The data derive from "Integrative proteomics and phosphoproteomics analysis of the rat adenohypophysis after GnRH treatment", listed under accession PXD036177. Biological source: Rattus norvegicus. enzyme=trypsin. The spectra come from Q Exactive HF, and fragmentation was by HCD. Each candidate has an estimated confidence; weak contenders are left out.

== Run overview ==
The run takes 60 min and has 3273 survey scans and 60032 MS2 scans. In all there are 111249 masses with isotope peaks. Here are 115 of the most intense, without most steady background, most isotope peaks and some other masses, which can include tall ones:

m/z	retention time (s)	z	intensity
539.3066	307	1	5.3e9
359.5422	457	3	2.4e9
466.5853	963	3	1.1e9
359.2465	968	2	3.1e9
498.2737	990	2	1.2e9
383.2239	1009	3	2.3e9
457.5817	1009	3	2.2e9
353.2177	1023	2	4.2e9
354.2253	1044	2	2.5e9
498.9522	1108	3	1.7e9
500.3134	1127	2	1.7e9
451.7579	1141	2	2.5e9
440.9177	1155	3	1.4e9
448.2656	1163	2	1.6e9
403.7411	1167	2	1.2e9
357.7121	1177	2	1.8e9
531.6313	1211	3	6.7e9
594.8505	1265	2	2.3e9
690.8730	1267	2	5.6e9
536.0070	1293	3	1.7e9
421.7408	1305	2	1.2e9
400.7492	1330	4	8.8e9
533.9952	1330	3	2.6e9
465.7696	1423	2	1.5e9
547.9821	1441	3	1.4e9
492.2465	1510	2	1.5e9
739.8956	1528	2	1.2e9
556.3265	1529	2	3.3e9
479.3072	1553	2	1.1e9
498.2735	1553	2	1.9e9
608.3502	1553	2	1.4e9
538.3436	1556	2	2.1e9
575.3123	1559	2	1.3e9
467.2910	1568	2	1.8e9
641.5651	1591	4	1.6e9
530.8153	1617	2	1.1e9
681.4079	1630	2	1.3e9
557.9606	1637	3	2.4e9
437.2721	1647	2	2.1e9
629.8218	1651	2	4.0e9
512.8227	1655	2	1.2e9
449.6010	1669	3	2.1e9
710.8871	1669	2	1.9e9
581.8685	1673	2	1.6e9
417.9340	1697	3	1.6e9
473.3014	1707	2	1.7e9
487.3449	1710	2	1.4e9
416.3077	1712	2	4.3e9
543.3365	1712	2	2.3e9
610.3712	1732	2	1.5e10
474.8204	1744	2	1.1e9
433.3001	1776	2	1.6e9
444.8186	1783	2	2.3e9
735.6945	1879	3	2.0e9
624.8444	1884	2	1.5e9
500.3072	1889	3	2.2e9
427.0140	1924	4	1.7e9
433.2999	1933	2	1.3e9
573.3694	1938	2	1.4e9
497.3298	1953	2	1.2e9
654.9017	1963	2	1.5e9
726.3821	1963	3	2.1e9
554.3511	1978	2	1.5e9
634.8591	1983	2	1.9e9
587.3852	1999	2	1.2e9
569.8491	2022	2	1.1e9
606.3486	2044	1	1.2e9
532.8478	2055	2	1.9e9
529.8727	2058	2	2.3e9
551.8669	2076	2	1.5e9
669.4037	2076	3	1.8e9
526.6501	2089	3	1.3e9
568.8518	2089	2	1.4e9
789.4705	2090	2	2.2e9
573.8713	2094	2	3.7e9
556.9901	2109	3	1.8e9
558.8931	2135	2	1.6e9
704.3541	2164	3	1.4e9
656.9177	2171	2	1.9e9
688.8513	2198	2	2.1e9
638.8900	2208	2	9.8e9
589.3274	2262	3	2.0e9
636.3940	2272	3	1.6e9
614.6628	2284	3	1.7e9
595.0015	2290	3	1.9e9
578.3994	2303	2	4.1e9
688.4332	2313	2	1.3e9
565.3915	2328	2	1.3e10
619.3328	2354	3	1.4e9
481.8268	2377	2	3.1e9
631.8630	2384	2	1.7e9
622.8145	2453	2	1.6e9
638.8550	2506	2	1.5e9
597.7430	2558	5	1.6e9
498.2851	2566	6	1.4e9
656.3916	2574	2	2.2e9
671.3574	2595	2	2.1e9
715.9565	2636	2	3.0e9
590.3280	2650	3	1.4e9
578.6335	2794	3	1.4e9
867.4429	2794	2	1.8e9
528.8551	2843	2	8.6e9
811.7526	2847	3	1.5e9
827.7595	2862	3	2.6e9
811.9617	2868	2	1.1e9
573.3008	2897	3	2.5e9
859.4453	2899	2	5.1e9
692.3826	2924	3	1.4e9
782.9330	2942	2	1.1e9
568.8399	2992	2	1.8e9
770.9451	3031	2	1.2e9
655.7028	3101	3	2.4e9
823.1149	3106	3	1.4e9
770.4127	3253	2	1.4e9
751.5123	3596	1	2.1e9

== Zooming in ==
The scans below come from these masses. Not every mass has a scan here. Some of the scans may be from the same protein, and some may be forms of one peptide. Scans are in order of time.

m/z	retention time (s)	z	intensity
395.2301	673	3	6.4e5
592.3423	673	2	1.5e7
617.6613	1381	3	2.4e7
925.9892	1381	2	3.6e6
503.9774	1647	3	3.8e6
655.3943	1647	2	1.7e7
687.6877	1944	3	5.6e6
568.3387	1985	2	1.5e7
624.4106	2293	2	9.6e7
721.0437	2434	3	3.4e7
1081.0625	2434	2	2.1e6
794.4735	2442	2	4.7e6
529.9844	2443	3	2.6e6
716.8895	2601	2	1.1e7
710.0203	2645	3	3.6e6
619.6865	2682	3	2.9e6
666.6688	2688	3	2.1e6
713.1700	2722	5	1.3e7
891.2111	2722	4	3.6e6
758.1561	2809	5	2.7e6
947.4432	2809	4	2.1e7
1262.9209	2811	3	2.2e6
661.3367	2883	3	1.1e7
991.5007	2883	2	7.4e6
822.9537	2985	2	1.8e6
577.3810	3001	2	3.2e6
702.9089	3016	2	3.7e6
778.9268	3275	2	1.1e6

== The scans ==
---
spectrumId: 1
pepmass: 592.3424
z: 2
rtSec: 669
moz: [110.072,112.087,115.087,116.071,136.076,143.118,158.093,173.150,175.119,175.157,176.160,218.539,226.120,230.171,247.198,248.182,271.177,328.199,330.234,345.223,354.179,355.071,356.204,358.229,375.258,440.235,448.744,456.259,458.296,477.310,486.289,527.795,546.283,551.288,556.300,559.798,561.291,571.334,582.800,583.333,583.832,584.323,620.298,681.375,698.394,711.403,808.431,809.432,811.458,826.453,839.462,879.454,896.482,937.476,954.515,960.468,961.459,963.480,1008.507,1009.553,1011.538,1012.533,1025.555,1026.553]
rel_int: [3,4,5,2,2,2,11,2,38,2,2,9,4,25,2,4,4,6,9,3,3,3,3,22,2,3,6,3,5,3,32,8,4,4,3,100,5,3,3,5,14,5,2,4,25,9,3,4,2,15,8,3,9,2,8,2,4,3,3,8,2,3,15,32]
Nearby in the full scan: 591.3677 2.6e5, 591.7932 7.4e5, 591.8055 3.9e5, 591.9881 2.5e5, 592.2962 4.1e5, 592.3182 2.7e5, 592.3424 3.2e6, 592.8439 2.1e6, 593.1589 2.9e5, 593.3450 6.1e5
Peak identities: {"y1 +R": 175.12, "y3 +GL": 345.22, "y6 +PQQ": 698.39, "y7 +Q": 826.45, "b1 +[TMT6plex]-Q": 358.23, "b2 +Q": 486.29, "b3 +P": 583.33, "b4 +Q": 711.40, "b5 +Q": 839.46, "b6 +G": 896.48, "b7 +L": 1009.55, "y1-17": 158.09, "y2-17": 271.18, "y3-17": 328.20, "y4-17": 456.26, "y5-17": 584.32, "y6-17": 681.38, "y7-17": 809.43, "b6-17": 879.45, "a1": 330.23, "a2": 458.30, "a5": 811.46, "prec-17^2": 583.83, "internal-QP": 226.12, "internal-QPQ": 354.18, "imm R-17": 112.09, "whole tag": 230.17}
Top hit: [TMT6plex]-QQPQQGLR [0.99]
Protein: Atlastin GTPase 2 (Atl2, A0ABK0L7Q4)

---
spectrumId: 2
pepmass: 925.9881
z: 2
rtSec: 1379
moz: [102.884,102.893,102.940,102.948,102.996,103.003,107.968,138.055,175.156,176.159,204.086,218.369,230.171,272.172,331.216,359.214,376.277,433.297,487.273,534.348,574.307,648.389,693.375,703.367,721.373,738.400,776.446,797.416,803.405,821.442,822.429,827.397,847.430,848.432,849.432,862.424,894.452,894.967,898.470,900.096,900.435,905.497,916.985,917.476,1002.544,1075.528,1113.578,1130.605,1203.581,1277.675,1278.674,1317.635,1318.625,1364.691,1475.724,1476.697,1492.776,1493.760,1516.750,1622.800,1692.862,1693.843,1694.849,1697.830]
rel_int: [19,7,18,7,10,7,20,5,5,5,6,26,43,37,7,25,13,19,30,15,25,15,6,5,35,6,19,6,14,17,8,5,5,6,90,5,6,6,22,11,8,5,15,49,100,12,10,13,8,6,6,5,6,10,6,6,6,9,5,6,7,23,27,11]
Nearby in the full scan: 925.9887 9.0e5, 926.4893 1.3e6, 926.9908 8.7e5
Peak identities: {"y1 +K[TMT6plex]": 376.28, "y2 +G": 433.30, "y3 +T": 534.35, "y4 +N": 648.39, "y5 +Q": 776.45, "y6 +E": 905.50, "y7 +P": 1002.54, "y8 +Q": 1130.61, "y9 +F": 1277.68, "y10 +S": 1364.69, "y11 +Q": 1492.78, "b1 +[TMT6plex]-E": 359.21, "b2 +Q": 487.27, "b3 +S": 574.31, "b4 +F": 721.37, "b5 +Q": 849.43, "b7 +PE": 1075.53, "b8 +Q": 1203.58, "b9 +N": 1317.64, "b11 +TG": 1475.72, "y8-17": 1113.58, "b4-18": 703.37, "a1": 331.22, "a4": 693.38, "a5": 821.44, "prec-18^2": 916.99, "prec-17^2": 917.48, "whole tag": 230.17, "y9 isotope": 1278.67}
Top hit: [TMT6plex]-EQSFQPEQNTGK[TMT6plex] [0.99]
Protein: WD repeat-containing protein 18 (Wdr18, Q499N3)

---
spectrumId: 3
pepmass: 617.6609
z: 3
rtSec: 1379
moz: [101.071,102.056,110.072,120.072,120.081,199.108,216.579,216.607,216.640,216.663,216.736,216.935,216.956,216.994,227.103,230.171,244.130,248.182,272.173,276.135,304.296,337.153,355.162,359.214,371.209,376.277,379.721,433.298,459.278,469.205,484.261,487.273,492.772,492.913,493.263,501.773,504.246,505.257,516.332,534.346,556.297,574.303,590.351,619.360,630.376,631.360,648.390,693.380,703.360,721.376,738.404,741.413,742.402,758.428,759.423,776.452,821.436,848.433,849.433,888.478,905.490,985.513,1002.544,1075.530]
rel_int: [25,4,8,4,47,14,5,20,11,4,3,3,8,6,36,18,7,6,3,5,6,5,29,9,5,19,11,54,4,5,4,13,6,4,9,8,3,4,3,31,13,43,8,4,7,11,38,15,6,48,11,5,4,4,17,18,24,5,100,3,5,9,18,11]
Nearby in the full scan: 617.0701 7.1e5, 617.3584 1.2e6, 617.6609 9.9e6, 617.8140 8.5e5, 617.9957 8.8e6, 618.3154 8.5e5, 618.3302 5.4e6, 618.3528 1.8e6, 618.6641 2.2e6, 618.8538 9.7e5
The same neutral mass as scan 2, in a different charge state and at about the same time. Recurring here: scan 2's b7, y1, y2, y3, y4, y5, y6 and y7.
Peak identities: {"y1 +K[TMT6plex]": 376.28, "y2 +G": 433.30, "y3 +T": 534.35, "y4 +N": 648.39, "y5 +Q": 776.45, "y6 +E": 905.49, "y7 +P": 1002.54, "y7^2": 501.77, "b1 +[TMT6plex]-E": 359.21, "b2 +Q": 487.27, "b3 +S": 574.30, "b4 +F": 721.38, "b5 +Q": 849.43, "b7 +PE": 1075.53, "y3-18": 516.33, "y4-18": 630.38, "y4-17": 631.36, "y5-17": 759.42, "y5-18^2": 379.72, "y7-17": 985.51, "y7-18^2": 492.77, "y7-17^2": 493.26, "b3-18": 556.30, "b4-18": 703.36, "a2": 459.28, "a4": 693.38, "a5": 821.44, "internal-PE-28": 199.11, "internal-PE": 227.10, "internal-FQ": 276.14, "internal-QPE-18": 337.15, "internal-QPE": 355.16, "internal-PEQN": 469.21, "imm Q": 101.07, "imm E": 102.06, "imm F": 120.08, "whole tag": 230.17}
Top hit: [TMT6plex]-EQSFQPEQNTGK[TMT6plex] [0.99]
Protein: WD repeat-containing protein 18 (Wdr18, Q499N3)

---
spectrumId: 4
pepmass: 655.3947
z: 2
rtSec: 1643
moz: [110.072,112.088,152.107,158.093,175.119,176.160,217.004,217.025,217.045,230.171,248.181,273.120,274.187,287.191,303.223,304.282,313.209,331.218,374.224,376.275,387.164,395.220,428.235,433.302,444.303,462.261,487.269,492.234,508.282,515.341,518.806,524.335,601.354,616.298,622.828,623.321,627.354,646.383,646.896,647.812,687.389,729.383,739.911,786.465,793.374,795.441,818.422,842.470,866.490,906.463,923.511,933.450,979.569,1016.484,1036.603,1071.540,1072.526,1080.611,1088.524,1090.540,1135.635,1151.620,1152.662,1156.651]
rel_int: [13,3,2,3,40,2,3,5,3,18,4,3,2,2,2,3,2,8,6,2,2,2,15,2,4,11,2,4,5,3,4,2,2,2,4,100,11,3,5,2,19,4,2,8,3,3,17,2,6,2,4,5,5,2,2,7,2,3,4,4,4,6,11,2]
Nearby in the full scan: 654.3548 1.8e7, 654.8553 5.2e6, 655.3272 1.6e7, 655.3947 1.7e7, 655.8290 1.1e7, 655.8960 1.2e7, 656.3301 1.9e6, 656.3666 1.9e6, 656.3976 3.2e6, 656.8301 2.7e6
Peak identities: {"y1 +R": 175.12, "y2 +V": 274.19, "y4 +HI": 524.34, "y7 +GDV": 795.44, "y8 +A": 866.49, "y9 +L": 979.57, "b1 +[TMT6plex]-T": 331.22, "b2 +L": 444.30, "b3 +A": 515.34, "b5 +GD": 687.39, "b6 +V": 786.47, "b7 +H": 923.51, "b7^2": 462.26, "b8 +I": 1036.60, "b8^2": 518.81, "y1-17": 158.09, "a1": 303.22, "prec-18^2": 646.38, "imm H": 110.07, "imm R-17": 112.09, "whole tag": 230.17}
Top hit: [TMT6plex]-TLAGDVHIVR [0.99]
Protein: Vacuolar protein sorting-associated protein 29 (Vps29, B2RZ78)

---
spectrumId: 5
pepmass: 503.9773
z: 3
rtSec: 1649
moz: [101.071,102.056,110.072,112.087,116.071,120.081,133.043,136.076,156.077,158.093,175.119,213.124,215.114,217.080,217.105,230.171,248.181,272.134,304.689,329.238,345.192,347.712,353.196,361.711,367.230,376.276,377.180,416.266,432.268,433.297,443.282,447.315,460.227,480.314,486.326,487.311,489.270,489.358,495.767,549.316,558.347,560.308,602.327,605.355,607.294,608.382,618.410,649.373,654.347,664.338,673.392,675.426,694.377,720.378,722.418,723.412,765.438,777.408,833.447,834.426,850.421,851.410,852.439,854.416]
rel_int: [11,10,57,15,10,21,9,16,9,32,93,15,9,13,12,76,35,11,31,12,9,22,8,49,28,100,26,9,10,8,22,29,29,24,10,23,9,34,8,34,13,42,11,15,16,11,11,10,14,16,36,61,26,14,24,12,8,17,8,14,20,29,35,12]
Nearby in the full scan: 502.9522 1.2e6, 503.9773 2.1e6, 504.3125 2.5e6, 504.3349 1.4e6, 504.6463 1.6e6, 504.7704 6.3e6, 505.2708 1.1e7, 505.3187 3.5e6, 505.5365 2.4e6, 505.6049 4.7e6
Peak identities: {"y1 +K[TMT6plex]": 376.28, "y2 +I": 489.36, "y3 +E": 618.41, "y4 +G": 675.43, "b1 +[TMT6plex]-H": 367.23, "b2 +I": 480.31, "b3 +Q": 608.38, "b3^2": 304.69, "b4 +N": 722.42, "b4^2": 361.71, "b4-17^2": 353.20, "imm Q": 101.07, "imm E": 102.06, "imm H": 110.07, "whole tag": 230.17}
Top hit: [TMT6plex]-HIQNIGEIK[TMT6plex] [0.99]
Protein: DENN domain-containing protein 5A (Dennd5a, G3V7Q0)

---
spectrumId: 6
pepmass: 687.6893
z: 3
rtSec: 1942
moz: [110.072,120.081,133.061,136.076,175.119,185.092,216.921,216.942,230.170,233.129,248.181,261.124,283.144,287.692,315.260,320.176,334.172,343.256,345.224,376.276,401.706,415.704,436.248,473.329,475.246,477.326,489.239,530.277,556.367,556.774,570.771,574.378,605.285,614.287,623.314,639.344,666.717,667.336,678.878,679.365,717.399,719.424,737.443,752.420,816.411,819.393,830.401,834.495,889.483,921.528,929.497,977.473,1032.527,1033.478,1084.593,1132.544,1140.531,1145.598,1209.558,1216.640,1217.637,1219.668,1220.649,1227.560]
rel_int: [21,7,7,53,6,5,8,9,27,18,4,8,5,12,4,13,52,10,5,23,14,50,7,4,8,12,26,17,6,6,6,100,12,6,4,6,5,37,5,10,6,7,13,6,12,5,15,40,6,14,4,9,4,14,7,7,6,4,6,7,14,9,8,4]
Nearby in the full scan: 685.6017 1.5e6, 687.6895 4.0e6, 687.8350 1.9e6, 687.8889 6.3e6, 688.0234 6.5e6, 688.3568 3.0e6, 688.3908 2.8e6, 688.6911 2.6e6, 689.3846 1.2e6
Peak identities: {"y1 +K[TMT6plex]": 376.28, "y2 +T": 477.33, "y3 +P": 574.38, "y3^2": 287.69, "y4 +Y": 737.44, "y5 +P": 834.50, "y6 +S": 921.53, "y7 +Y": 1084.59, "b3 +[TMT6plex]-EGN": 530.28, "b4 +H": 667.34, "b4^2": 334.17, "b5 +Y": 830.40, "b5^2": 415.70, "b6 +F": 977.47, "b6^2": 489.24, "b7 +Y": 1140.53, "b7^2": 570.77, "b8 +S": 1227.56, "b8^2": 614.29, "y3-18": 556.37, "y4-18": 719.42, "b8-18": 1209.56, "b8-18^2": 605.29, "a4": 639.34, "internal-SP": 185.09, "internal-PY-28": 233.13, "internal-PY": 261.12, "imm H": 110.07, "imm F": 120.08, "imm Y": 136.08, "whole tag": 230.17}
Top hit: [TMT6plex]-EGNHYFYSPYPTK[TMT6plex] [0.99]
Protein: Dolichyl-diphosphooligosaccharide--protein glycosyltransferase subunit 1 (Rpn1, P07153)

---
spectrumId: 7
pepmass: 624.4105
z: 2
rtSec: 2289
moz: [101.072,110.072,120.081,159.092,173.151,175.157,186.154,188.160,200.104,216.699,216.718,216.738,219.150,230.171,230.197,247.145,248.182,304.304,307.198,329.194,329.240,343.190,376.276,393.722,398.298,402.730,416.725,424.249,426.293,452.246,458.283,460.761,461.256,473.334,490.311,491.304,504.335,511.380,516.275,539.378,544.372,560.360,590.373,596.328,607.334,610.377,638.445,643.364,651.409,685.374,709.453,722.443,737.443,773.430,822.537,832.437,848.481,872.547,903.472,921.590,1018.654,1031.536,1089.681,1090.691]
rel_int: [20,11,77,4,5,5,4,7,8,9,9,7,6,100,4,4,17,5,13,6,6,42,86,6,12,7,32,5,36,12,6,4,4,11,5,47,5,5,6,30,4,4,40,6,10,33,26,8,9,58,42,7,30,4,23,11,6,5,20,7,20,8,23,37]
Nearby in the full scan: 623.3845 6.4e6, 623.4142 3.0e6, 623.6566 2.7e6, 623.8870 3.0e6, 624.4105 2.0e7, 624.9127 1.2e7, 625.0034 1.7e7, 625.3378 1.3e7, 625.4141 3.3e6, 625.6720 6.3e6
Peak identities: {"y1 +K[TMT6plex]": 376.28, "y3 +AY": 610.38, "y4 +V": 709.45, "y5 +I": 822.54, "y6 +V": 921.59, "b2 +[TMT6plex]-PV": 426.29, "b3 +I": 539.38, "b4 +V": 638.45, "b6 +AY": 872.55, "a2": 398.30, "a3": 511.38, "whole tag": 230.17}
Top hit: [TMT6plex]-PVIVAYK[TMT6plex] [0.95]
Protein: Dolichyl-diphosphooligosaccharide--protein glycosyltransferase subunit 1 (Rpn1, P07153)

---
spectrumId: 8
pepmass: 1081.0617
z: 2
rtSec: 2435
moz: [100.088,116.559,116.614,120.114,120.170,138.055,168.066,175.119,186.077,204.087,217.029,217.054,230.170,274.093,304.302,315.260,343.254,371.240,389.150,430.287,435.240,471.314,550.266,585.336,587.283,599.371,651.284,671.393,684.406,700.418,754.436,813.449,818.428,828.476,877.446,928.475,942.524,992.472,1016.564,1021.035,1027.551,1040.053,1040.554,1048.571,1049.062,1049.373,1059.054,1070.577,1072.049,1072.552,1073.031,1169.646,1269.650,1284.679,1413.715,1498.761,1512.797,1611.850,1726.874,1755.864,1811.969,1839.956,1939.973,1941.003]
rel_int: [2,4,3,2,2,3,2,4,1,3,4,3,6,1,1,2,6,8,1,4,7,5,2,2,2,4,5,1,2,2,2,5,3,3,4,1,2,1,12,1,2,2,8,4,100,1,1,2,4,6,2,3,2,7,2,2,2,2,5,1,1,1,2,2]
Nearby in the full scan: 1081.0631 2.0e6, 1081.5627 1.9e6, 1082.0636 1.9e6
Peak identities: {"y1 +R": 175.12, "y3 +IM[Oxidation]": 435.24, "y4 +D": 550.27, "y7 +EVV": 877.45, "y8 +D": 992.47, "b1 +[TMT6plex]-L": 343.25, "b2 +Q": 471.31, "b3 +Q": 599.37, "b4 +T": 700.42, "b5 +Q": 828.48, "b6 +N": 942.52, "b7 +Q": 1070.58, "b8 +V": 1169.65, "b9 +D": 1284.68, "b10 +E": 1413.72, "b11 +V": 1512.80, "b12 +V": 1611.85, "b13 +D": 1726.87, "b14 +I": 1839.96, "y3-64": 371.24, "y5-64": 585.34, "y6-64": 684.41, "y7-64": 813.45, "y8-64": 928.48, "y11-64": 1269.65, "a1": 315.26, "a14": 1811.97, "prec-64^2": 1049.06, "prec-18^2": 1072.05, "prec-17^2": 1072.55, "whole tag": 230.17}
Top hit: [TMT6plex]-LQQTQNQVDEVVDIM[Oxidation]R [0.99]
Protein: Vesicle-associated membrane protein 3 (Vamp3, P63025)

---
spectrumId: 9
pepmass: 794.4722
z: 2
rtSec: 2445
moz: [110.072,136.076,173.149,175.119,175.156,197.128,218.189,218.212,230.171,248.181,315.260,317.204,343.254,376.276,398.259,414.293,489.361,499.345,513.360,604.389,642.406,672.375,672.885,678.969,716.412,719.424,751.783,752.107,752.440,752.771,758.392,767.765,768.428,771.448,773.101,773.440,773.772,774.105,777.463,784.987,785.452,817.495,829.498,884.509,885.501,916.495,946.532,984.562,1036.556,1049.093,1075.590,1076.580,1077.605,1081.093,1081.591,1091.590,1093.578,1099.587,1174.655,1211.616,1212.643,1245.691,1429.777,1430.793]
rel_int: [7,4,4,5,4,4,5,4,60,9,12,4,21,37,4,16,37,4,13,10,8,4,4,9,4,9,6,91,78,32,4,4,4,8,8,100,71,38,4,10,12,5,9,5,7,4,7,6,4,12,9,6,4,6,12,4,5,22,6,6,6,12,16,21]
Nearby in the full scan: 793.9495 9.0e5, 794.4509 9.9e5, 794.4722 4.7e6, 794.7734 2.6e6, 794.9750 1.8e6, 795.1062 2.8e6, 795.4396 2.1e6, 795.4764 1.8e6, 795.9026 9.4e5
Peak identities: {"y1 +K[TMT6plex]": 376.28, "y2 +L": 489.36, "y3 +D": 604.39, "y5 +NV": 817.50, "y6 +E": 946.53, "y7 +E": 1075.59, "y8 +V": 1174.66, "y9 +A": 1245.69, "b1 +[TMT6plex]-I": 343.25, "b2 +A": 414.29, "b3 +V": 513.36, "b4 +E": 642.41, "b5 +E": 771.45, "b6 +N": 885.50, "b7 +V": 984.56, "b8 +D": 1099.59, "a1": 315.26, "whole tag": 230.17}
Top hit: [TMT6plex]-IAVEENVDLK[TMT6plex] [0.99]
Protein: Dolichyl-diphosphooligosaccharide--protein glycosyltransferase subunit 1 (Rpn1, P07153)

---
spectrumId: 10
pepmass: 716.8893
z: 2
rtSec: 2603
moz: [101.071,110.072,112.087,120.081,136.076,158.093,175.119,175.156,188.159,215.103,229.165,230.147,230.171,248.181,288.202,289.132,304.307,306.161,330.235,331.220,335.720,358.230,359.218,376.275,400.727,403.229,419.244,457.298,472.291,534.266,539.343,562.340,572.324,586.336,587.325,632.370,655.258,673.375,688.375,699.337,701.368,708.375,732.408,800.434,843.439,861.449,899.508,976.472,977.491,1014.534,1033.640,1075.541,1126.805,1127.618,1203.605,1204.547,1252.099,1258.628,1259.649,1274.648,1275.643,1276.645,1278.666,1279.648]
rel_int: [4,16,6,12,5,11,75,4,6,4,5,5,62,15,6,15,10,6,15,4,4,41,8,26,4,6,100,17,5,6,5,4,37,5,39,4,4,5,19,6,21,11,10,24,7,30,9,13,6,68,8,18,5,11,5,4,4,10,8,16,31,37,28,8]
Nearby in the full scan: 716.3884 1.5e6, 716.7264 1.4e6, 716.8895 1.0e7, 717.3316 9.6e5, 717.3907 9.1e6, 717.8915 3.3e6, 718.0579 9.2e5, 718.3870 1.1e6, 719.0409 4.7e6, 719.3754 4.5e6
Peak identities: {"y1 +R": 175.12, "y2 +M": 306.16, "y3 +I": 419.24, "y4 +D": 534.27, "y6 +VV": 732.41, "y7 +E": 861.45, "y8 +D": 976.47, "y9 +V": 1075.54, "b1 +[TMT6plex]-Q": 358.23, "b2 +V": 457.30, "b3 +D": 572.32, "b4 +E": 701.37, "b5 +V": 800.43, "b6 +V": 899.51, "b7 +D": 1014.53, "b8 +I": 1127.62, "y1-17": 158.09, "y2-17": 289.13, "y7-18": 843.44, "a1": 330.24, "a4": 673.38, "prec-17^2": 708.38, "internal-VD": 215.10, "imm Q": 101.07, "imm R-17": 112.09, "whole tag": 230.17}
Top hit: [TMT6plex]-QVDEVVDIMR [0.99]
Protein: Vesicle-associated membrane protein 3 (Vamp3, P63025) (or a close relative)

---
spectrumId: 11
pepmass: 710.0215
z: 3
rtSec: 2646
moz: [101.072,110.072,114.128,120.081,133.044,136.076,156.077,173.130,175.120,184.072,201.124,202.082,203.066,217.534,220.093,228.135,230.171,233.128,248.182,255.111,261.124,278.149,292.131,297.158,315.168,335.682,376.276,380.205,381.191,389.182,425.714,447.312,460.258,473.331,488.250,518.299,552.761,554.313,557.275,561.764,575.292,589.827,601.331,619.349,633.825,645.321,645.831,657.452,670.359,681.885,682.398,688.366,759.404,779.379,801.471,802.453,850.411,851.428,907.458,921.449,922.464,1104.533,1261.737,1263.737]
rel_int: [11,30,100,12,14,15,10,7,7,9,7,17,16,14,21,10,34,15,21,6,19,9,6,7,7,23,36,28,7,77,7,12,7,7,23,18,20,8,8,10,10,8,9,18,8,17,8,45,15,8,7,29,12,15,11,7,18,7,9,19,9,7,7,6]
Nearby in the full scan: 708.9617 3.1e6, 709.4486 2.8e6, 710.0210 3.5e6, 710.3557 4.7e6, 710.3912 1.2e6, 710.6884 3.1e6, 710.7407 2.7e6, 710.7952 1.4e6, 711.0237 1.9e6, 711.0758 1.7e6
Peak identities: -
Top hit: none found

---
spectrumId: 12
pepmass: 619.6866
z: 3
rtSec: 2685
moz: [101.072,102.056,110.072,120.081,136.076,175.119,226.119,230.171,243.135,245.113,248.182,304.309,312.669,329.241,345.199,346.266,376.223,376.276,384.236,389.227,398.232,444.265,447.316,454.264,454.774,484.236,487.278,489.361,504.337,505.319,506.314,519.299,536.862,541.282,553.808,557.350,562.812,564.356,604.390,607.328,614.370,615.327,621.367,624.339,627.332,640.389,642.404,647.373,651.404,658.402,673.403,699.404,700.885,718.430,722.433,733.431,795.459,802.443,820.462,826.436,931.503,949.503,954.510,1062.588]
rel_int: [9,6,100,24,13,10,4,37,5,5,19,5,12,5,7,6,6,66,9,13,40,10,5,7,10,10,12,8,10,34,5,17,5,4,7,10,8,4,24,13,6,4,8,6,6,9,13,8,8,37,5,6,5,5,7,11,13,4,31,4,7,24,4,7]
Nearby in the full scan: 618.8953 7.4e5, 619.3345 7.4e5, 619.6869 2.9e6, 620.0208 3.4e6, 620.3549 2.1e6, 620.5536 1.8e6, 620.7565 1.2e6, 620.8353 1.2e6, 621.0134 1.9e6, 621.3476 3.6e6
Peak identities: {"y1 +K[TMT6plex]": 376.28, "y2 +E": 505.32, "y3 +V": 604.39, "y4 +E": 733.43, "y5 +S": 820.46, "y6 +E": 949.50, "y7 +L": 1062.59, "b1 +[TMT6plex]-V": 329.24, "b2 +D": 444.27, "b3 +L": 557.35, "b4 +T": 658.40, "b5 +H": 795.46, "b5^2": 398.23, "b6^2 +L": 454.77, "b7^2 +E": 519.30, "b8^2 +S": 562.81, "b9^2 +E": 627.33, "y6-18": 931.50, "b4-18": 640.39, "b5-18^2": 389.23, "b8-18^2": 553.81, "internal-LE": 243.14, "imm E": 102.06, "imm H": 110.07, "whole tag": 230.17}
Top hit: [TMT6plex]-VDLTHLESEVEK[TMT6plex] [0.99]
Protein: Cyclin-L2 (Ccnl2, Q5I0H5)

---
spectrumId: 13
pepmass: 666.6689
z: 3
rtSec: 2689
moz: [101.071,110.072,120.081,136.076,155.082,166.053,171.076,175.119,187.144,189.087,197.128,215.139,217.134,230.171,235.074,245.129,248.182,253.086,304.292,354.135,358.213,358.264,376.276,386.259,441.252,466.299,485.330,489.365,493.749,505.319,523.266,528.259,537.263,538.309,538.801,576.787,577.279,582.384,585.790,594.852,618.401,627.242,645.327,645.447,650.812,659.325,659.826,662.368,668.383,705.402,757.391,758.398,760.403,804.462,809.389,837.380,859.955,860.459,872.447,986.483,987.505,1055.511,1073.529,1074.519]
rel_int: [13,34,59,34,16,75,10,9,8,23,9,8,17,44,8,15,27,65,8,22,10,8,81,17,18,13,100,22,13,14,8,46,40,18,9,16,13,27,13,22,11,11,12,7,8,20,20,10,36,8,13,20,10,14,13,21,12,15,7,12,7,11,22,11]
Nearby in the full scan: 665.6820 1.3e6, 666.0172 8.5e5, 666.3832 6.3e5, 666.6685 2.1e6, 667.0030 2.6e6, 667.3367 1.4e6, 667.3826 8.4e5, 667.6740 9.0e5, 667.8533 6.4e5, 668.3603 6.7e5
Peak identities: {"y1 +M[Oxidation]": 166.05, "y2 +S": 253.09, "y3 +T": 354.14, "b2 +[TMT6plex]-VH": 466.30, "b4 +YE": 758.40, "b5 +N": 872.45, "b6 +N": 986.48, "b6^2": 493.75, "b7 +S": 1073.53, "b7^2": 537.26, "b8^2 +P": 585.79, "b9^2 +F": 659.33, "y2-64": 189.09, "y2-18": 235.07, "b7-18": 1055.51, "b7-18^2": 528.26, "b8-18^2": 576.79, "b8-17^2": 577.28, "b9-17^2": 650.81, "b11-18^2": 757.39, "internal-LT-28": 187.14, "internal-LT-18": 197.13, "internal-LT": 215.14, "internal-PF-28": 217.13, "internal-PF": 245.13, "internal-PFL": 358.21, "imm H": 110.07, "imm F": 120.08, "imm Y": 136.08, "whole tag": 230.17, "b9^2 isotope": 659.83}
Top hit: [TMT6plex]-VHYENNSPFLTITSM[Oxidation] [0.99]
Protein: Dolichyl-diphosphooligosaccharide--protein glycosyltransferase subunit 1 (Rpn1, P07153)

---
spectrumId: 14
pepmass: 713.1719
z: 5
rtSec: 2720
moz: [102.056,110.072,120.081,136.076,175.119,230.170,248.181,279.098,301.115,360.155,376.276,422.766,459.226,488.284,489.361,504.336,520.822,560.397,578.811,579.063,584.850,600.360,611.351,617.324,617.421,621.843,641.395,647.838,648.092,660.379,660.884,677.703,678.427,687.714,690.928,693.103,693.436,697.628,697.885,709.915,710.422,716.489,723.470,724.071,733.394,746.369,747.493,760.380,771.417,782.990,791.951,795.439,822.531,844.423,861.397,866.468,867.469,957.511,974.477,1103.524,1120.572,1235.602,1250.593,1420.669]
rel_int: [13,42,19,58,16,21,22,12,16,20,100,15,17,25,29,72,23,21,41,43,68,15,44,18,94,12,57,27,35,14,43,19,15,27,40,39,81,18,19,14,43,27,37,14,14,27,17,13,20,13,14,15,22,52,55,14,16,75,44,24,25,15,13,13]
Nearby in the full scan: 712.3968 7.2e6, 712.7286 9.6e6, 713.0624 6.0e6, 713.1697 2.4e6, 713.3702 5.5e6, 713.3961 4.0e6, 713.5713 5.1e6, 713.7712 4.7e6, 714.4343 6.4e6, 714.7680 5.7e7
Peak identities: {"y1 +R": 175.12, "y4 +ALE": 488.28, "y5 +E": 617.32, "y6 +E": 746.37, "y7 +D": 861.40, "y8 +L": 974.48, "y9 +E": 1103.52, "y10 +F": 1250.59, "b3^2 +[TMT6plex]-K[TMT6plex]PC[Carbamidomethyl]": 422.77, "b5^2 +PV": 520.82, "b6^2 +Q": 584.85, "b7^2 +I": 641.40, "b8^2 +V": 690.93, "b10^2 +LA": 782.99, "b14^3": 687.71, "b15^3 +H": 733.39, "b16^3 +N": 771.42, "imm E": 102.06, "imm H": 110.07, "imm F": 120.08, "whole tag": 230.17}
Top hit: [TMT6plex]-K[TMT6plex]PC[Carbamidomethyl]PVQIVLAHEDDHNFELDEEALER [0.98]
Protein: Atlastin GTPase 2 (Atl2, A0ABK0L7Q4)

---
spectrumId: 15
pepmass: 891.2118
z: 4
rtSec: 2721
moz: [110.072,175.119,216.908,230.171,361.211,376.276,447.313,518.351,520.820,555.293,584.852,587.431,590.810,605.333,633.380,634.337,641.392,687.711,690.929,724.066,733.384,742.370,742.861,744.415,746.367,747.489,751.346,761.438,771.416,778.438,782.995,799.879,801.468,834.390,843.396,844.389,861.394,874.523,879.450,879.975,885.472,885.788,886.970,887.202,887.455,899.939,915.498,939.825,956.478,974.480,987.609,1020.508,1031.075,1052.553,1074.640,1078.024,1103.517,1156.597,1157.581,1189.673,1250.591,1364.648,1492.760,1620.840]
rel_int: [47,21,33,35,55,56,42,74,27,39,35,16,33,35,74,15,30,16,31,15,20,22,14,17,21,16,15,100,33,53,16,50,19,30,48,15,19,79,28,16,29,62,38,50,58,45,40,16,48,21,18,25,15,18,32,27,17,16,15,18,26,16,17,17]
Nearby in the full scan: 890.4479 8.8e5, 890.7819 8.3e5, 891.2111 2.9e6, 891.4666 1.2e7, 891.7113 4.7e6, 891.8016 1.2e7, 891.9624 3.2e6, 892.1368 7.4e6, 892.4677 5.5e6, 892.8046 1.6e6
Same neutral mass as scan 14, at another charge and at about the same time. Shared peaks include that scan's b15^3, b16^3, y1, y6, y7, y8, y9 and y10.
Peak identities: {"y1 +R": 175.12, "y6": 746.37, "y7 +D": 861.39, "y8 +L": 974.48, "y9 +E": 1103.52, "y10 +F": 1250.59, "y11 +N": 1364.65, "y12^2 +H": 751.35, "b1 +[TMT6plex]-K[TMT6plex]": 587.43, "b5^2": 520.82, "b6^2 +Q": 584.85, "b7^2 +I": 641.39, "b8^2 +V": 690.93, "b10^2 +LA": 783.00, "b14^2": 1031.08, "b14^3": 687.71, "b15^3 +H": 733.38, "b16^2 +N": 1156.60, "b16^3": 771.42, "y7-18": 843.40, "y8-18": 956.48, "b24-18^2": 1620.84, "imm H": 110.07, "whole tag": 230.17}
Top hit: [TMT6plex]-K[TMT6plex]PC[Carbamidomethyl]PVQIVLAHEDDHNFELDEEALER [0.99]
Protein: Atlastin GTPase 2 (Atl2, A0ABK0L7Q4)
Probably co-isolated: [TMT6plex]-MPFPVNHGASSEDSLLQDAAK[TMT6plex], charge 3, m/z 891.47; its peaks: y1 376.28, y2 447.31, y3 518.35, b3 605.33, y4 633.38, y5 761.44, y6 874.52, b6 915.50, y7 987.61, b7 1052.55, y8 1074.64

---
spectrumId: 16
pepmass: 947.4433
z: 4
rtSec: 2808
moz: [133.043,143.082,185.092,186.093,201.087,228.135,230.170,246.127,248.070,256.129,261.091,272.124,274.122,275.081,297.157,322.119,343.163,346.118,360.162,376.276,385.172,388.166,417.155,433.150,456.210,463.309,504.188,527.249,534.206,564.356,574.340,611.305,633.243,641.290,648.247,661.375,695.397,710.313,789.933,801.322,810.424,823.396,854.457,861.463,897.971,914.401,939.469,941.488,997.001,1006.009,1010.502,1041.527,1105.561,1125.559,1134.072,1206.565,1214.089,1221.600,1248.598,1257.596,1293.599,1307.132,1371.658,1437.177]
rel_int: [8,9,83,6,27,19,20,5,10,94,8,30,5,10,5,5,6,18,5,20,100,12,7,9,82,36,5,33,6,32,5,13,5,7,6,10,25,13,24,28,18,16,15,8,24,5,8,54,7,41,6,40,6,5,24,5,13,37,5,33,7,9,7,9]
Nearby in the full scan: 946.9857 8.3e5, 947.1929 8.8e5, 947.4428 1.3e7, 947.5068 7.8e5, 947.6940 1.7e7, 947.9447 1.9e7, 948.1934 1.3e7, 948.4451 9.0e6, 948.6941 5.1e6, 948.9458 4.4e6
Peak identities: {"y1 +K[TMT6plex]": 376.28, "y2 +S": 463.31, "y3 +T": 564.36, "y4 +M": 695.40, "y5 +D": 810.42, "y6 +E": 939.47, "y7 +A": 1010.50, "y9 +PN": 1221.60, "y9^2": 611.31, "y10^2 +K[TMT6plex]": 789.93, "y11^2 +E": 854.46, "y12^2 +S": 897.97, "y13^2 +S": 941.49, "y14^2 +E": 1006.01, "y15^2 +A": 1041.53, "y16^2 +Q": 1105.56, "y17^2 +G": 1134.07, "y18^2 +C[Carbamidomethyl]": 1214.09, "y19^2 +S": 1257.60, "y20^2 +V": 1307.13, "y21^2 +E": 1371.66, "y22^2 +M": 1437.18, "b2 +[Acetyl]-AA": 185.09, "b3 +A": 256.13, "b4 +E": 385.17, "b5 +A": 456.21, "b6 +A": 527.25, "b7 +N": 641.29, "b8 +C[Carbamidomethyl]": 801.32, "b9 +I": 914.40, "y14-18^2": 997.00, "y17-17^2": 1125.56, "y19-18^2": 1248.60, "a3": 228.14, "internal-AA": 143.08, "internal-AE": 201.09, "internal-C[Carbamidomethyl]I-28": 246.13, "internal-SC[Carbamidomethyl]": 248.07, "internal-ME": 261.09, "internal-AAE": 272.12, "internal-C[Carbamidomethyl]I": 274.12, "internal-NC[Carbamidomethyl]": 275.08, "internal-AAEA": 343.16, "internal-ANC[Carbamidomethyl]": 346.12, "internal-MEV": 360.16, "internal-NC[Carbamidomethyl]I": 388.17, "internal-AANC[Carbamidomethyl]": 417.16, "internal-SC[Carbamidomethyl]GQ": 433.15, "internal-C[Carbamidomethyl]IME": 534.21, "internal-SEK[TMT6plex]": 574.34, "internal-SSEK[TMT6plex]": 661.38, "imm C(cam)": 133.04, "whole tag": 230.17}
Top hit: [Acetyl]-AAAEAANC[Carbamidomethyl]IMEVSC[Carbamidomethyl]GQAESSEK[TMT6plex]PNAEDMTSK[TMT6plex] [0.99]
Protein: Protein arginine N-methyltransferase 1 (Prmt1, Q63009)

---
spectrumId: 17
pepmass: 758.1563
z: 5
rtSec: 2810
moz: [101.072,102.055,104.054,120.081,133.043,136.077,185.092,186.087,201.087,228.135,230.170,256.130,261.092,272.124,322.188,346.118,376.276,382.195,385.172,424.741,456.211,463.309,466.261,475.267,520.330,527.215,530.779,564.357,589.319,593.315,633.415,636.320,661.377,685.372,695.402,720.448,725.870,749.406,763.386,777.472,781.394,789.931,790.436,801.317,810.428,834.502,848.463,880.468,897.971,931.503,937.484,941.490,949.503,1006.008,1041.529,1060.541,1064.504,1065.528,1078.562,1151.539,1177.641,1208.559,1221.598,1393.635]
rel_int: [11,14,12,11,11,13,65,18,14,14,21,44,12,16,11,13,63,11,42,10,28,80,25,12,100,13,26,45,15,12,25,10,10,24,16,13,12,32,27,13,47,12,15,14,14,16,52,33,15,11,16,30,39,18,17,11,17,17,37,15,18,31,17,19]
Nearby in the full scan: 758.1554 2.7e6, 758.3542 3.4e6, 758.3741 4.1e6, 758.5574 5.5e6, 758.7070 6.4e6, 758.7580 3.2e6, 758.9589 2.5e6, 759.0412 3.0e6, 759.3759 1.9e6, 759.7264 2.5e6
Same neutral mass as scan 16, in a different charge state and at about the same time. The peaks in common include that scan's y4, y5, y9, y10^2, y12^2, y13^2, y14^2 and y15^2.
Peak identities: {"y1 +K[TMT6plex]": 376.28, "y2 +S": 463.31, "y3 +T": 564.36, "y4 +M": 695.40, "y5 +D": 810.43, "y9": 1221.60, "y10^2 +K[TMT6plex]": 789.93, "y12^2 +SE": 897.97, "y13^2 +S": 941.49, "y14^2 +E": 1006.01, "y15^2 +A": 1041.53, "b2 +[Acetyl]-AA": 185.09, "b3 +A": 256.13, "b4 +E": 385.17, "b5 +A": 456.21, "b8 +ANC[Carbamidomethyl]": 801.32, "a3": 228.14, "internal-AAE": 272.12, "internal-ANC[Carbamidomethyl]": 346.12, "internal-PNAED": 527.22, "internal-SSEK[TMT6plex]": 661.38, "imm Q": 101.07, "imm E": 102.06, "imm M": 104.05, "imm C(cam)": 133.04, "whole tag": 230.17, "y10^2 isotope": 790.44}
Top hit: [Acetyl]-AAAEAANC[Carbamidomethyl]IMEVSC[Carbamidomethyl]GQAESSEK[TMT6plex]PNAEDMTSK[TMT6plex] [0.99]
Protein: Protein arginine N-methyltransferase 1 (Prmt1, Q63009)
Probably co-isolated: [TMT6plex]-SFESTVGQGSDTYSYIFR, charge 3, m/z 758.37; its peaks: y2 322.19, b3 593.32, y5 685.37, b5 781.39, b6 880.47, b7 937.48, y8 1064.50, y9 1151.54, y10 1208.56, y12 1393.64

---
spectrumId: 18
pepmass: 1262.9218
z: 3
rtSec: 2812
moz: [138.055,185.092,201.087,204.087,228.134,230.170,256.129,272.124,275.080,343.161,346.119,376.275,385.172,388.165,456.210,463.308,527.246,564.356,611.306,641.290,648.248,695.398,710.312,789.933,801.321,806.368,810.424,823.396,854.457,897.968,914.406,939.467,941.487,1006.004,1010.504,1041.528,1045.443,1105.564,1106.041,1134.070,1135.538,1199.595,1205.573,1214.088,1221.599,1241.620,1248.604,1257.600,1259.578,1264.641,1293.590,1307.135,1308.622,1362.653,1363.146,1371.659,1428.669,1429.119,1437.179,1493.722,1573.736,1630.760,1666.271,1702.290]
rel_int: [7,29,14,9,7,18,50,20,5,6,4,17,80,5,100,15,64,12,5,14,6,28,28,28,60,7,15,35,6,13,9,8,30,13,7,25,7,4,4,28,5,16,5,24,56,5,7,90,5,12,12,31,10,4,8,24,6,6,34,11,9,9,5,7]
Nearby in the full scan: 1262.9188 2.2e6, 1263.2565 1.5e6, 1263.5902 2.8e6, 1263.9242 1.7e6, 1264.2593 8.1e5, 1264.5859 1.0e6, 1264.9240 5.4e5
The same neutral mass as scan 16, at another charge and at about the same time. Shared peaks include that scan's y15^2, y16^2, y17^2, y18^2, y19^2, y20^2, y21^2 and y22^2.
Peak identities: {"y1 +K[TMT6plex]": 376.28, "y2 +S": 463.31, "y3 +T": 564.36, "y4 +M": 695.40, "y5 +D": 810.42, "y6 +E": 939.47, "y7 +A": 1010.50, "y9 +PN": 1221.60, "y9^2": 611.31, "y10^2 +K[TMT6plex]": 789.93, "y11^2 +E": 854.46, "y12^2 +S": 897.97, "y13^2 +S": 941.49, "y14^2 +E": 1006.00, "y15^2 +A": 1041.53, "y16^2 +Q": 1105.56, "y17^2 +G": 1134.07, "y18^2 +C[Carbamidomethyl]": 1214.09, "y19^2 +S": 1257.60, "y20^2 +V": 1307.14, "y21^2 +E": 1371.66, "y22^2 +M": 1437.18, "y23^2 +I": 1493.72, "y24^2 +C[Carbamidomethyl]": 1573.74, "y25^2 +N": 1630.76, "y26^2 +A": 1666.27, "b2 +[Acetyl]-AA": 185.09, "b3 +A": 256.13, "b4 +E": 385.17, "b5 +A": 456.21, "b6 +A": 527.25, "b7 +N": 641.29, "b8 +C[Carbamidomethyl]": 801.32, "b9 +I": 914.41, "b10 +M": 1045.44, "y18-17^2": 1205.57, "y19-18^2": 1248.60, "y21-18^2": 1362.65, "y21-17^2": 1363.15, "y22-17^2": 1428.67, "a3": 228.13, "internal-AE": 201.09, "internal-AAE": 272.12, "internal-NC[Carbamidomethyl]": 275.08, "internal-AAEA": 343.16, "internal-ANC[Carbamidomethyl]": 346.12, "internal-NC[Carbamidomethyl]I": 388.17, "whole tag": 230.17}
Top hit: [Acetyl]-AAAEAANC[Carbamidomethyl]IMEVSC[Carbamidomethyl]GQAESSEK[TMT6plex]PNAEDMTSK[TMT6plex] [0.99]
Protein: Protein arginine N-methyltransferase 1 (Prmt1, Q63009)

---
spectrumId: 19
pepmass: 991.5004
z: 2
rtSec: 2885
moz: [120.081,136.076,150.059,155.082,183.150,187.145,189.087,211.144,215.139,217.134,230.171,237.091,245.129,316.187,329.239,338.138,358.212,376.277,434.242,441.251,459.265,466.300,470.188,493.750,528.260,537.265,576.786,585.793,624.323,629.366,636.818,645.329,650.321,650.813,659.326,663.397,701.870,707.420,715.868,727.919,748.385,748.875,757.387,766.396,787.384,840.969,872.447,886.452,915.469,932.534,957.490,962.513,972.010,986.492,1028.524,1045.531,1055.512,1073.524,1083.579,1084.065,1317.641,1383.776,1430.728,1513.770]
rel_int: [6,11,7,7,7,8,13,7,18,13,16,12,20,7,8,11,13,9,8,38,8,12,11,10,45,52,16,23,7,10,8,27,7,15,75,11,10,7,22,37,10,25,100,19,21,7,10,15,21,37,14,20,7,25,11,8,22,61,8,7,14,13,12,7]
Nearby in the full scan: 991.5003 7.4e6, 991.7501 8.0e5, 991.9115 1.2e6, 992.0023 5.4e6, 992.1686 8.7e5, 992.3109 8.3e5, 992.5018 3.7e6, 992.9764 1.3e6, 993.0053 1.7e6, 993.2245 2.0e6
Relative to scan 13, this peptide measures about 16.00 Da lighter. Recurring here: scan 13's b2, b5, b6, b7, b7^2, b8^2 and b9^2. Shifted by that mass: scan 13's y1 to 150.06, y2 to 237.09, y3 to 338.14.
Peak identities: {"y1 +M": 150.06, "y2 +S": 237.09, "y3 +T": 338.14, "b1 +[TMT6plex]-V": 329.24, "b2 +H": 466.30, "b3 +Y": 629.37, "b5 +EN": 872.45, "b6 +N": 986.49, "b7 +S": 1073.52, "b7^2": 537.27, "b8^2 +P": 585.79, "b9 +F": 1317.64, "b9^2": 659.33, "b10 +L": 1430.73, "b10^2": 715.87, "b11^2 +T": 766.40, "b7-18": 1055.51, "b7-18^2": 528.26, "b8-18^2": 576.79, "b9-18^2": 650.32, "b9-17^2": 650.81, "b11-18": 1513.77, "b11-18^2": 757.39, "a7": 1045.53, "internal-LT-28": 187.15, "internal-TS": 189.09, "internal-LT": 215.14, "internal-PF-28": 217.13, "internal-PF": 245.13, "internal-TIT": 316.19, "internal-PFL": 358.21, "internal-PFLT": 459.27, "imm F": 120.08, "imm Y": 136.08, "whole tag": 230.17}
Top hit: [TMT6plex]-VHYENNSPFLTITSM [0.99]
Protein: Dolichyl-diphosphooligosaccharide--protein glycosyltransferase subunit 1 (Rpn1, P07153)

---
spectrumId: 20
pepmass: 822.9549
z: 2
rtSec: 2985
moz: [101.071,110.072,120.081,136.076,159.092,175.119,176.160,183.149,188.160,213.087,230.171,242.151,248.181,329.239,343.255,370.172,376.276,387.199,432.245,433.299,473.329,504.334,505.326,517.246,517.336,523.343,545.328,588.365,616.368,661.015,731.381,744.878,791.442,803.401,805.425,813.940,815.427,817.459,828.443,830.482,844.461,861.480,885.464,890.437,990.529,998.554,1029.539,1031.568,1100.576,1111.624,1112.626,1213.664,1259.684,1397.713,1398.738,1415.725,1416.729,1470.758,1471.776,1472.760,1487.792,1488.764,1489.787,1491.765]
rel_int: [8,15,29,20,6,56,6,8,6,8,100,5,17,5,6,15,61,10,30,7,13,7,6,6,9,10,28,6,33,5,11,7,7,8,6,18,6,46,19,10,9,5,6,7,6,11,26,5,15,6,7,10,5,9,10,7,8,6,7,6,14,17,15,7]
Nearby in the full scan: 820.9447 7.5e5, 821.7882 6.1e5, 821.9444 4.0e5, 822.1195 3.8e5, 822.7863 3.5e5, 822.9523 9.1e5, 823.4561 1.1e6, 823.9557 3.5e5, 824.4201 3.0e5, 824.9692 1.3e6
Peak identities: {"y1 +R": 175.12, "y3 +PD": 387.20, "y7": 817.46, "y9 +PD": 1029.54, "y10 +A": 1100.58, "y11 +L": 1213.66, "b1 +[TMT6plex]-W[Oxidation]": 432.25, "b2 +L": 545.33, "b3 +A": 616.37, "b5 +PD": 828.44, "b6 +G": 885.46, "b7 +L": 998.55, "y3-17": 370.17, "y4-17": 517.25, "a2": 517.34, "a3": 588.37, "prec-18^2": 813.94, "internal-PD": 213.09, "imm F": 120.08, "imm W": 159.09, "whole tag": 230.17}
Top hit: [TMT6plex]-W[Oxidation]LAPDGLIFPDR [0.90]
Protein: Protein arginine N-methyltransferase 1 (Prmt1, Q63009)

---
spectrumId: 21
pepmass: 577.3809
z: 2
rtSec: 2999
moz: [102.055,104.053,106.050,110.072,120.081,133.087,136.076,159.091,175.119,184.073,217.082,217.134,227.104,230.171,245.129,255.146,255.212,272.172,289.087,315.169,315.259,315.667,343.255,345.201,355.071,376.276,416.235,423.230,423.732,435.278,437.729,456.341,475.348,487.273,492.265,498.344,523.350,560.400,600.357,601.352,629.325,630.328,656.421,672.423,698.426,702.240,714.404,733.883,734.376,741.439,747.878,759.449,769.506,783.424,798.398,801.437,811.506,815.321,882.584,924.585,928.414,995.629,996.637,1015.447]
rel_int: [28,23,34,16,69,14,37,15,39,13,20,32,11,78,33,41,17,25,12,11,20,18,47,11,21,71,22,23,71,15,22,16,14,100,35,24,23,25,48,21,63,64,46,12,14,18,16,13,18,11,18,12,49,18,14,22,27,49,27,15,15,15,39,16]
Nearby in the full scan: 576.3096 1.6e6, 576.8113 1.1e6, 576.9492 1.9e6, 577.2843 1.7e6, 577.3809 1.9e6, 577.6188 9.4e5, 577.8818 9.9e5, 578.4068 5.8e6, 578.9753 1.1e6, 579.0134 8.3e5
Peak identities: {"y1 +R": 175.12, "y2 +P": 272.17, "y4 +LI": 498.34, "y6 +AE": 698.43, "y7 +L": 811.51, "b1 +[TMT6plex]-L": 343.26, "b2 +L": 456.34, "b4 +AE": 656.42, "b5 +L": 769.51, "b6 +I": 882.58, "y2-17": 255.15, "a1": 315.26, "imm E": 102.06, "whole tag": 230.17}
Top hit: [TMT6plex]-LLAELIPR [0.99]
Protein: ATP-binding cassette, subfamily G (WHITE), member 3 (Gbp6, A0A8I6A6V0)

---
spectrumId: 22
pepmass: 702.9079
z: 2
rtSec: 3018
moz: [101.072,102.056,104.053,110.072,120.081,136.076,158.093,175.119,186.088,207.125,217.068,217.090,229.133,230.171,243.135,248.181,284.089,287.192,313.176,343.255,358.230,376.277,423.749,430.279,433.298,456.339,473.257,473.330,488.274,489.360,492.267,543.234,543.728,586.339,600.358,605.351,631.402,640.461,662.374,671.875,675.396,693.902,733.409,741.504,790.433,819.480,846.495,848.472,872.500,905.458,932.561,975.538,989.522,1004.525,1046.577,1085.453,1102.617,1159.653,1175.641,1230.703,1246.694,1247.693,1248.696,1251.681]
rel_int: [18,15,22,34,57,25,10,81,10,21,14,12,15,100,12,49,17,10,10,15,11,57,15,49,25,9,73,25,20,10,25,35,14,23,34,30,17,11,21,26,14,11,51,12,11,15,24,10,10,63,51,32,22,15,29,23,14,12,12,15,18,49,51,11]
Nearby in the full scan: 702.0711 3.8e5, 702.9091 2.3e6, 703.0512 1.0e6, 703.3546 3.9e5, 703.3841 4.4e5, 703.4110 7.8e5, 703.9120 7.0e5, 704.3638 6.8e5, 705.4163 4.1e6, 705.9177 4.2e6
Peak identities: {"y1 +R": 175.12, "y4 +ALA": 430.28, "y7 +FLE": 819.48, "y8 +I": 932.56, "b1 +[TMT6plex]-G": 287.19, "b2 +A": 358.23, "b3 +D": 473.26, "b4 +I": 586.34, "b5 +F": 733.41, "b6 +L": 846.50, "b7 +E": 975.54, "b8 +A": 1046.58, "b9 +L": 1159.65, "b10 +A": 1230.70, "y1-17": 158.09, "y2-17": 229.13, "prec-18^2": 693.90, "imm E": 102.06, "imm F": 120.08, "whole tag": 230.17}
Top hit: [TMT6plex]-GADIFLEALAR [0.99]
Protein: Glycogen [starch] synthase, muscle (Gys1, A2RRU1)

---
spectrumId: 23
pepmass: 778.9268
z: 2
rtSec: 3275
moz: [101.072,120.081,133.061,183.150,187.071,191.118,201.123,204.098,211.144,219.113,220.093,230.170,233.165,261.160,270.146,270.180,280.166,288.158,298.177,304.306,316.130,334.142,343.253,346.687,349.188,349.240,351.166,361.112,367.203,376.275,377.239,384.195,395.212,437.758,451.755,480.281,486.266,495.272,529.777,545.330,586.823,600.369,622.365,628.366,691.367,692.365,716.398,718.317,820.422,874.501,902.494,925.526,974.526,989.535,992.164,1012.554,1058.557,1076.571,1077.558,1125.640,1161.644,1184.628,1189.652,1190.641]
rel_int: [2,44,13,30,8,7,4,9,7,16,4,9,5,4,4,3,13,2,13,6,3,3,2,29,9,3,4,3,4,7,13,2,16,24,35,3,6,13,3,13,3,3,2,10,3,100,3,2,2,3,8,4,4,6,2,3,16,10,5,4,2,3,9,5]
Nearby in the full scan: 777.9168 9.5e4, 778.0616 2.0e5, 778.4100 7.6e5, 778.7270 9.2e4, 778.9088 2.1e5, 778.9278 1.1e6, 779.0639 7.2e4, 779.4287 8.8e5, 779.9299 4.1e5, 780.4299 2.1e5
Peak identities: -
Top hit: unknown

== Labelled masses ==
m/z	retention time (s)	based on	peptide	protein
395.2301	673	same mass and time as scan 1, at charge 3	[TMT6plex]-QQPQQGLR	Atl2
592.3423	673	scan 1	[TMT6plex]-QQPQQGLR	Atl2
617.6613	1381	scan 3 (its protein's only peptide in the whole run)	[TMT6plex]-EQSFQPEQNTGK[TMT6plex]	Wdr18 (rests on one peptide)
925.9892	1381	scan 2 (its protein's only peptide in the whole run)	[TMT6plex]-EQSFQPEQNTGK[TMT6plex]	Wdr18 (rests on one peptide)
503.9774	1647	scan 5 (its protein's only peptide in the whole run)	[TMT6plex]-HIQNIGEIK[TMT6plex]	Dennd5a (rests on one peptide)
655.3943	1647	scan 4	[TMT6plex]-TLAGDVHIVR	Vps29
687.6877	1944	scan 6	[TMT6plex]-EGNHYFYSPYPTK[TMT6plex]	Rpn1
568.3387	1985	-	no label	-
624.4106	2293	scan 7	[TMT6plex]-PVIVAYK[TMT6plex]	Rpn1
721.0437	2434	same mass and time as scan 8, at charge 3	[TMT6plex]-LQQTQNQVDEVVDIM[Oxidation]R	Vamp3
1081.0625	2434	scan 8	[TMT6plex]-LQQTQNQVDEVVDIM[Oxidation]R	Vamp3
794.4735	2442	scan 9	[TMT6plex]-IAVEENVDLK[TMT6plex]	Rpn1
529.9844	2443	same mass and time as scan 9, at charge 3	[TMT6plex]-IAVEENVDLK[TMT6plex]	Rpn1
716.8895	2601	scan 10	[TMT6plex]-QVDEVVDIMR	Vamp3 (or a close relative)
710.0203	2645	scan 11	no label	-
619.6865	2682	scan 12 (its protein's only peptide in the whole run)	[TMT6plex]-VDLTHLESEVEK[TMT6plex]	Ccnl2 (rests on one peptide)
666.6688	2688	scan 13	[TMT6plex]-VHYENNSPFLTITSM[Oxidation]	Rpn1
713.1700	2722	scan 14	[TMT6plex]-K[TMT6plex]PC[Carbamidomethyl]PVQIVLAHEDDHNFELDEEALER	Atl2
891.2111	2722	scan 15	[TMT6plex]-K[TMT6plex]PC[Carbamidomethyl]PVQIVLAHEDDHNFELDEEALER	Atl2
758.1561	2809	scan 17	[Acetyl]-AAAEAANC[Carbamidomethyl]IMEVSC[Carbamidomethyl]GQAESSEK[TMT6plex]PNAEDMTSK[TMT6plex]	Prmt1
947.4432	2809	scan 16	[Acetyl]-AAAEAANC[Carbamidomethyl]IMEVSC[Carbamidomethyl]GQAESSEK[TMT6plex]PNAEDMTSK[TMT6plex]	Prmt1
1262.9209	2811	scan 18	[Acetyl]-AAAEAANC[Carbamidomethyl]IMEVSC[Carbamidomethyl]GQAESSEK[TMT6plex]PNAEDMTSK[TMT6plex]	Prmt1
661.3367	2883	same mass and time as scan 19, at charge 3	[TMT6plex]-VHYENNSPFLTITSM	Rpn1
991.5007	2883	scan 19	[TMT6plex]-VHYENNSPFLTITSM	Rpn1
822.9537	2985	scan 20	[TMT6plex]-W[Oxidation]LAPDGLIFPDR	Prmt1
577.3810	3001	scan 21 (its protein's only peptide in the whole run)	[TMT6plex]-LLAELIPR	Gbp6 (rests on one peptide)
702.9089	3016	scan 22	[TMT6plex]-GADIFLEALAR	Gys1
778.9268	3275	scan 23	no label	-

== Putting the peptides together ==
- Scans 1, 14 and 15: 2 peptides of Atlastin GTPase 2 (Atl2, A0ABK0L7Q4). These scans cover residues 11-18 and 57-82 of its 583 residues.
- Scans 6, 7, 9, 13 and 19: 4 peptides of Dolichyl-diphosphooligosaccharide--protein glycosyltransferase subunit 1 (Rpn1, P07153). These scans cover residues 155-167, 214-228, 240-249 and 405-411 of its 605 residues.
- Scans 8 and 10: 2 peptides of Vesicle-associated membrane protein 3 (Vamp3, P63025). These scans cover residues 19-34 of its 103 residues. 1 of the peptides could also come from a close relative.
- Scans 16, 17, 18 and 20: 2 peptides of Protein arginine N-methyltransferase 1 (Prmt1, Q63009). These scans cover residues 2-32 and 166-177 of its 353 residues.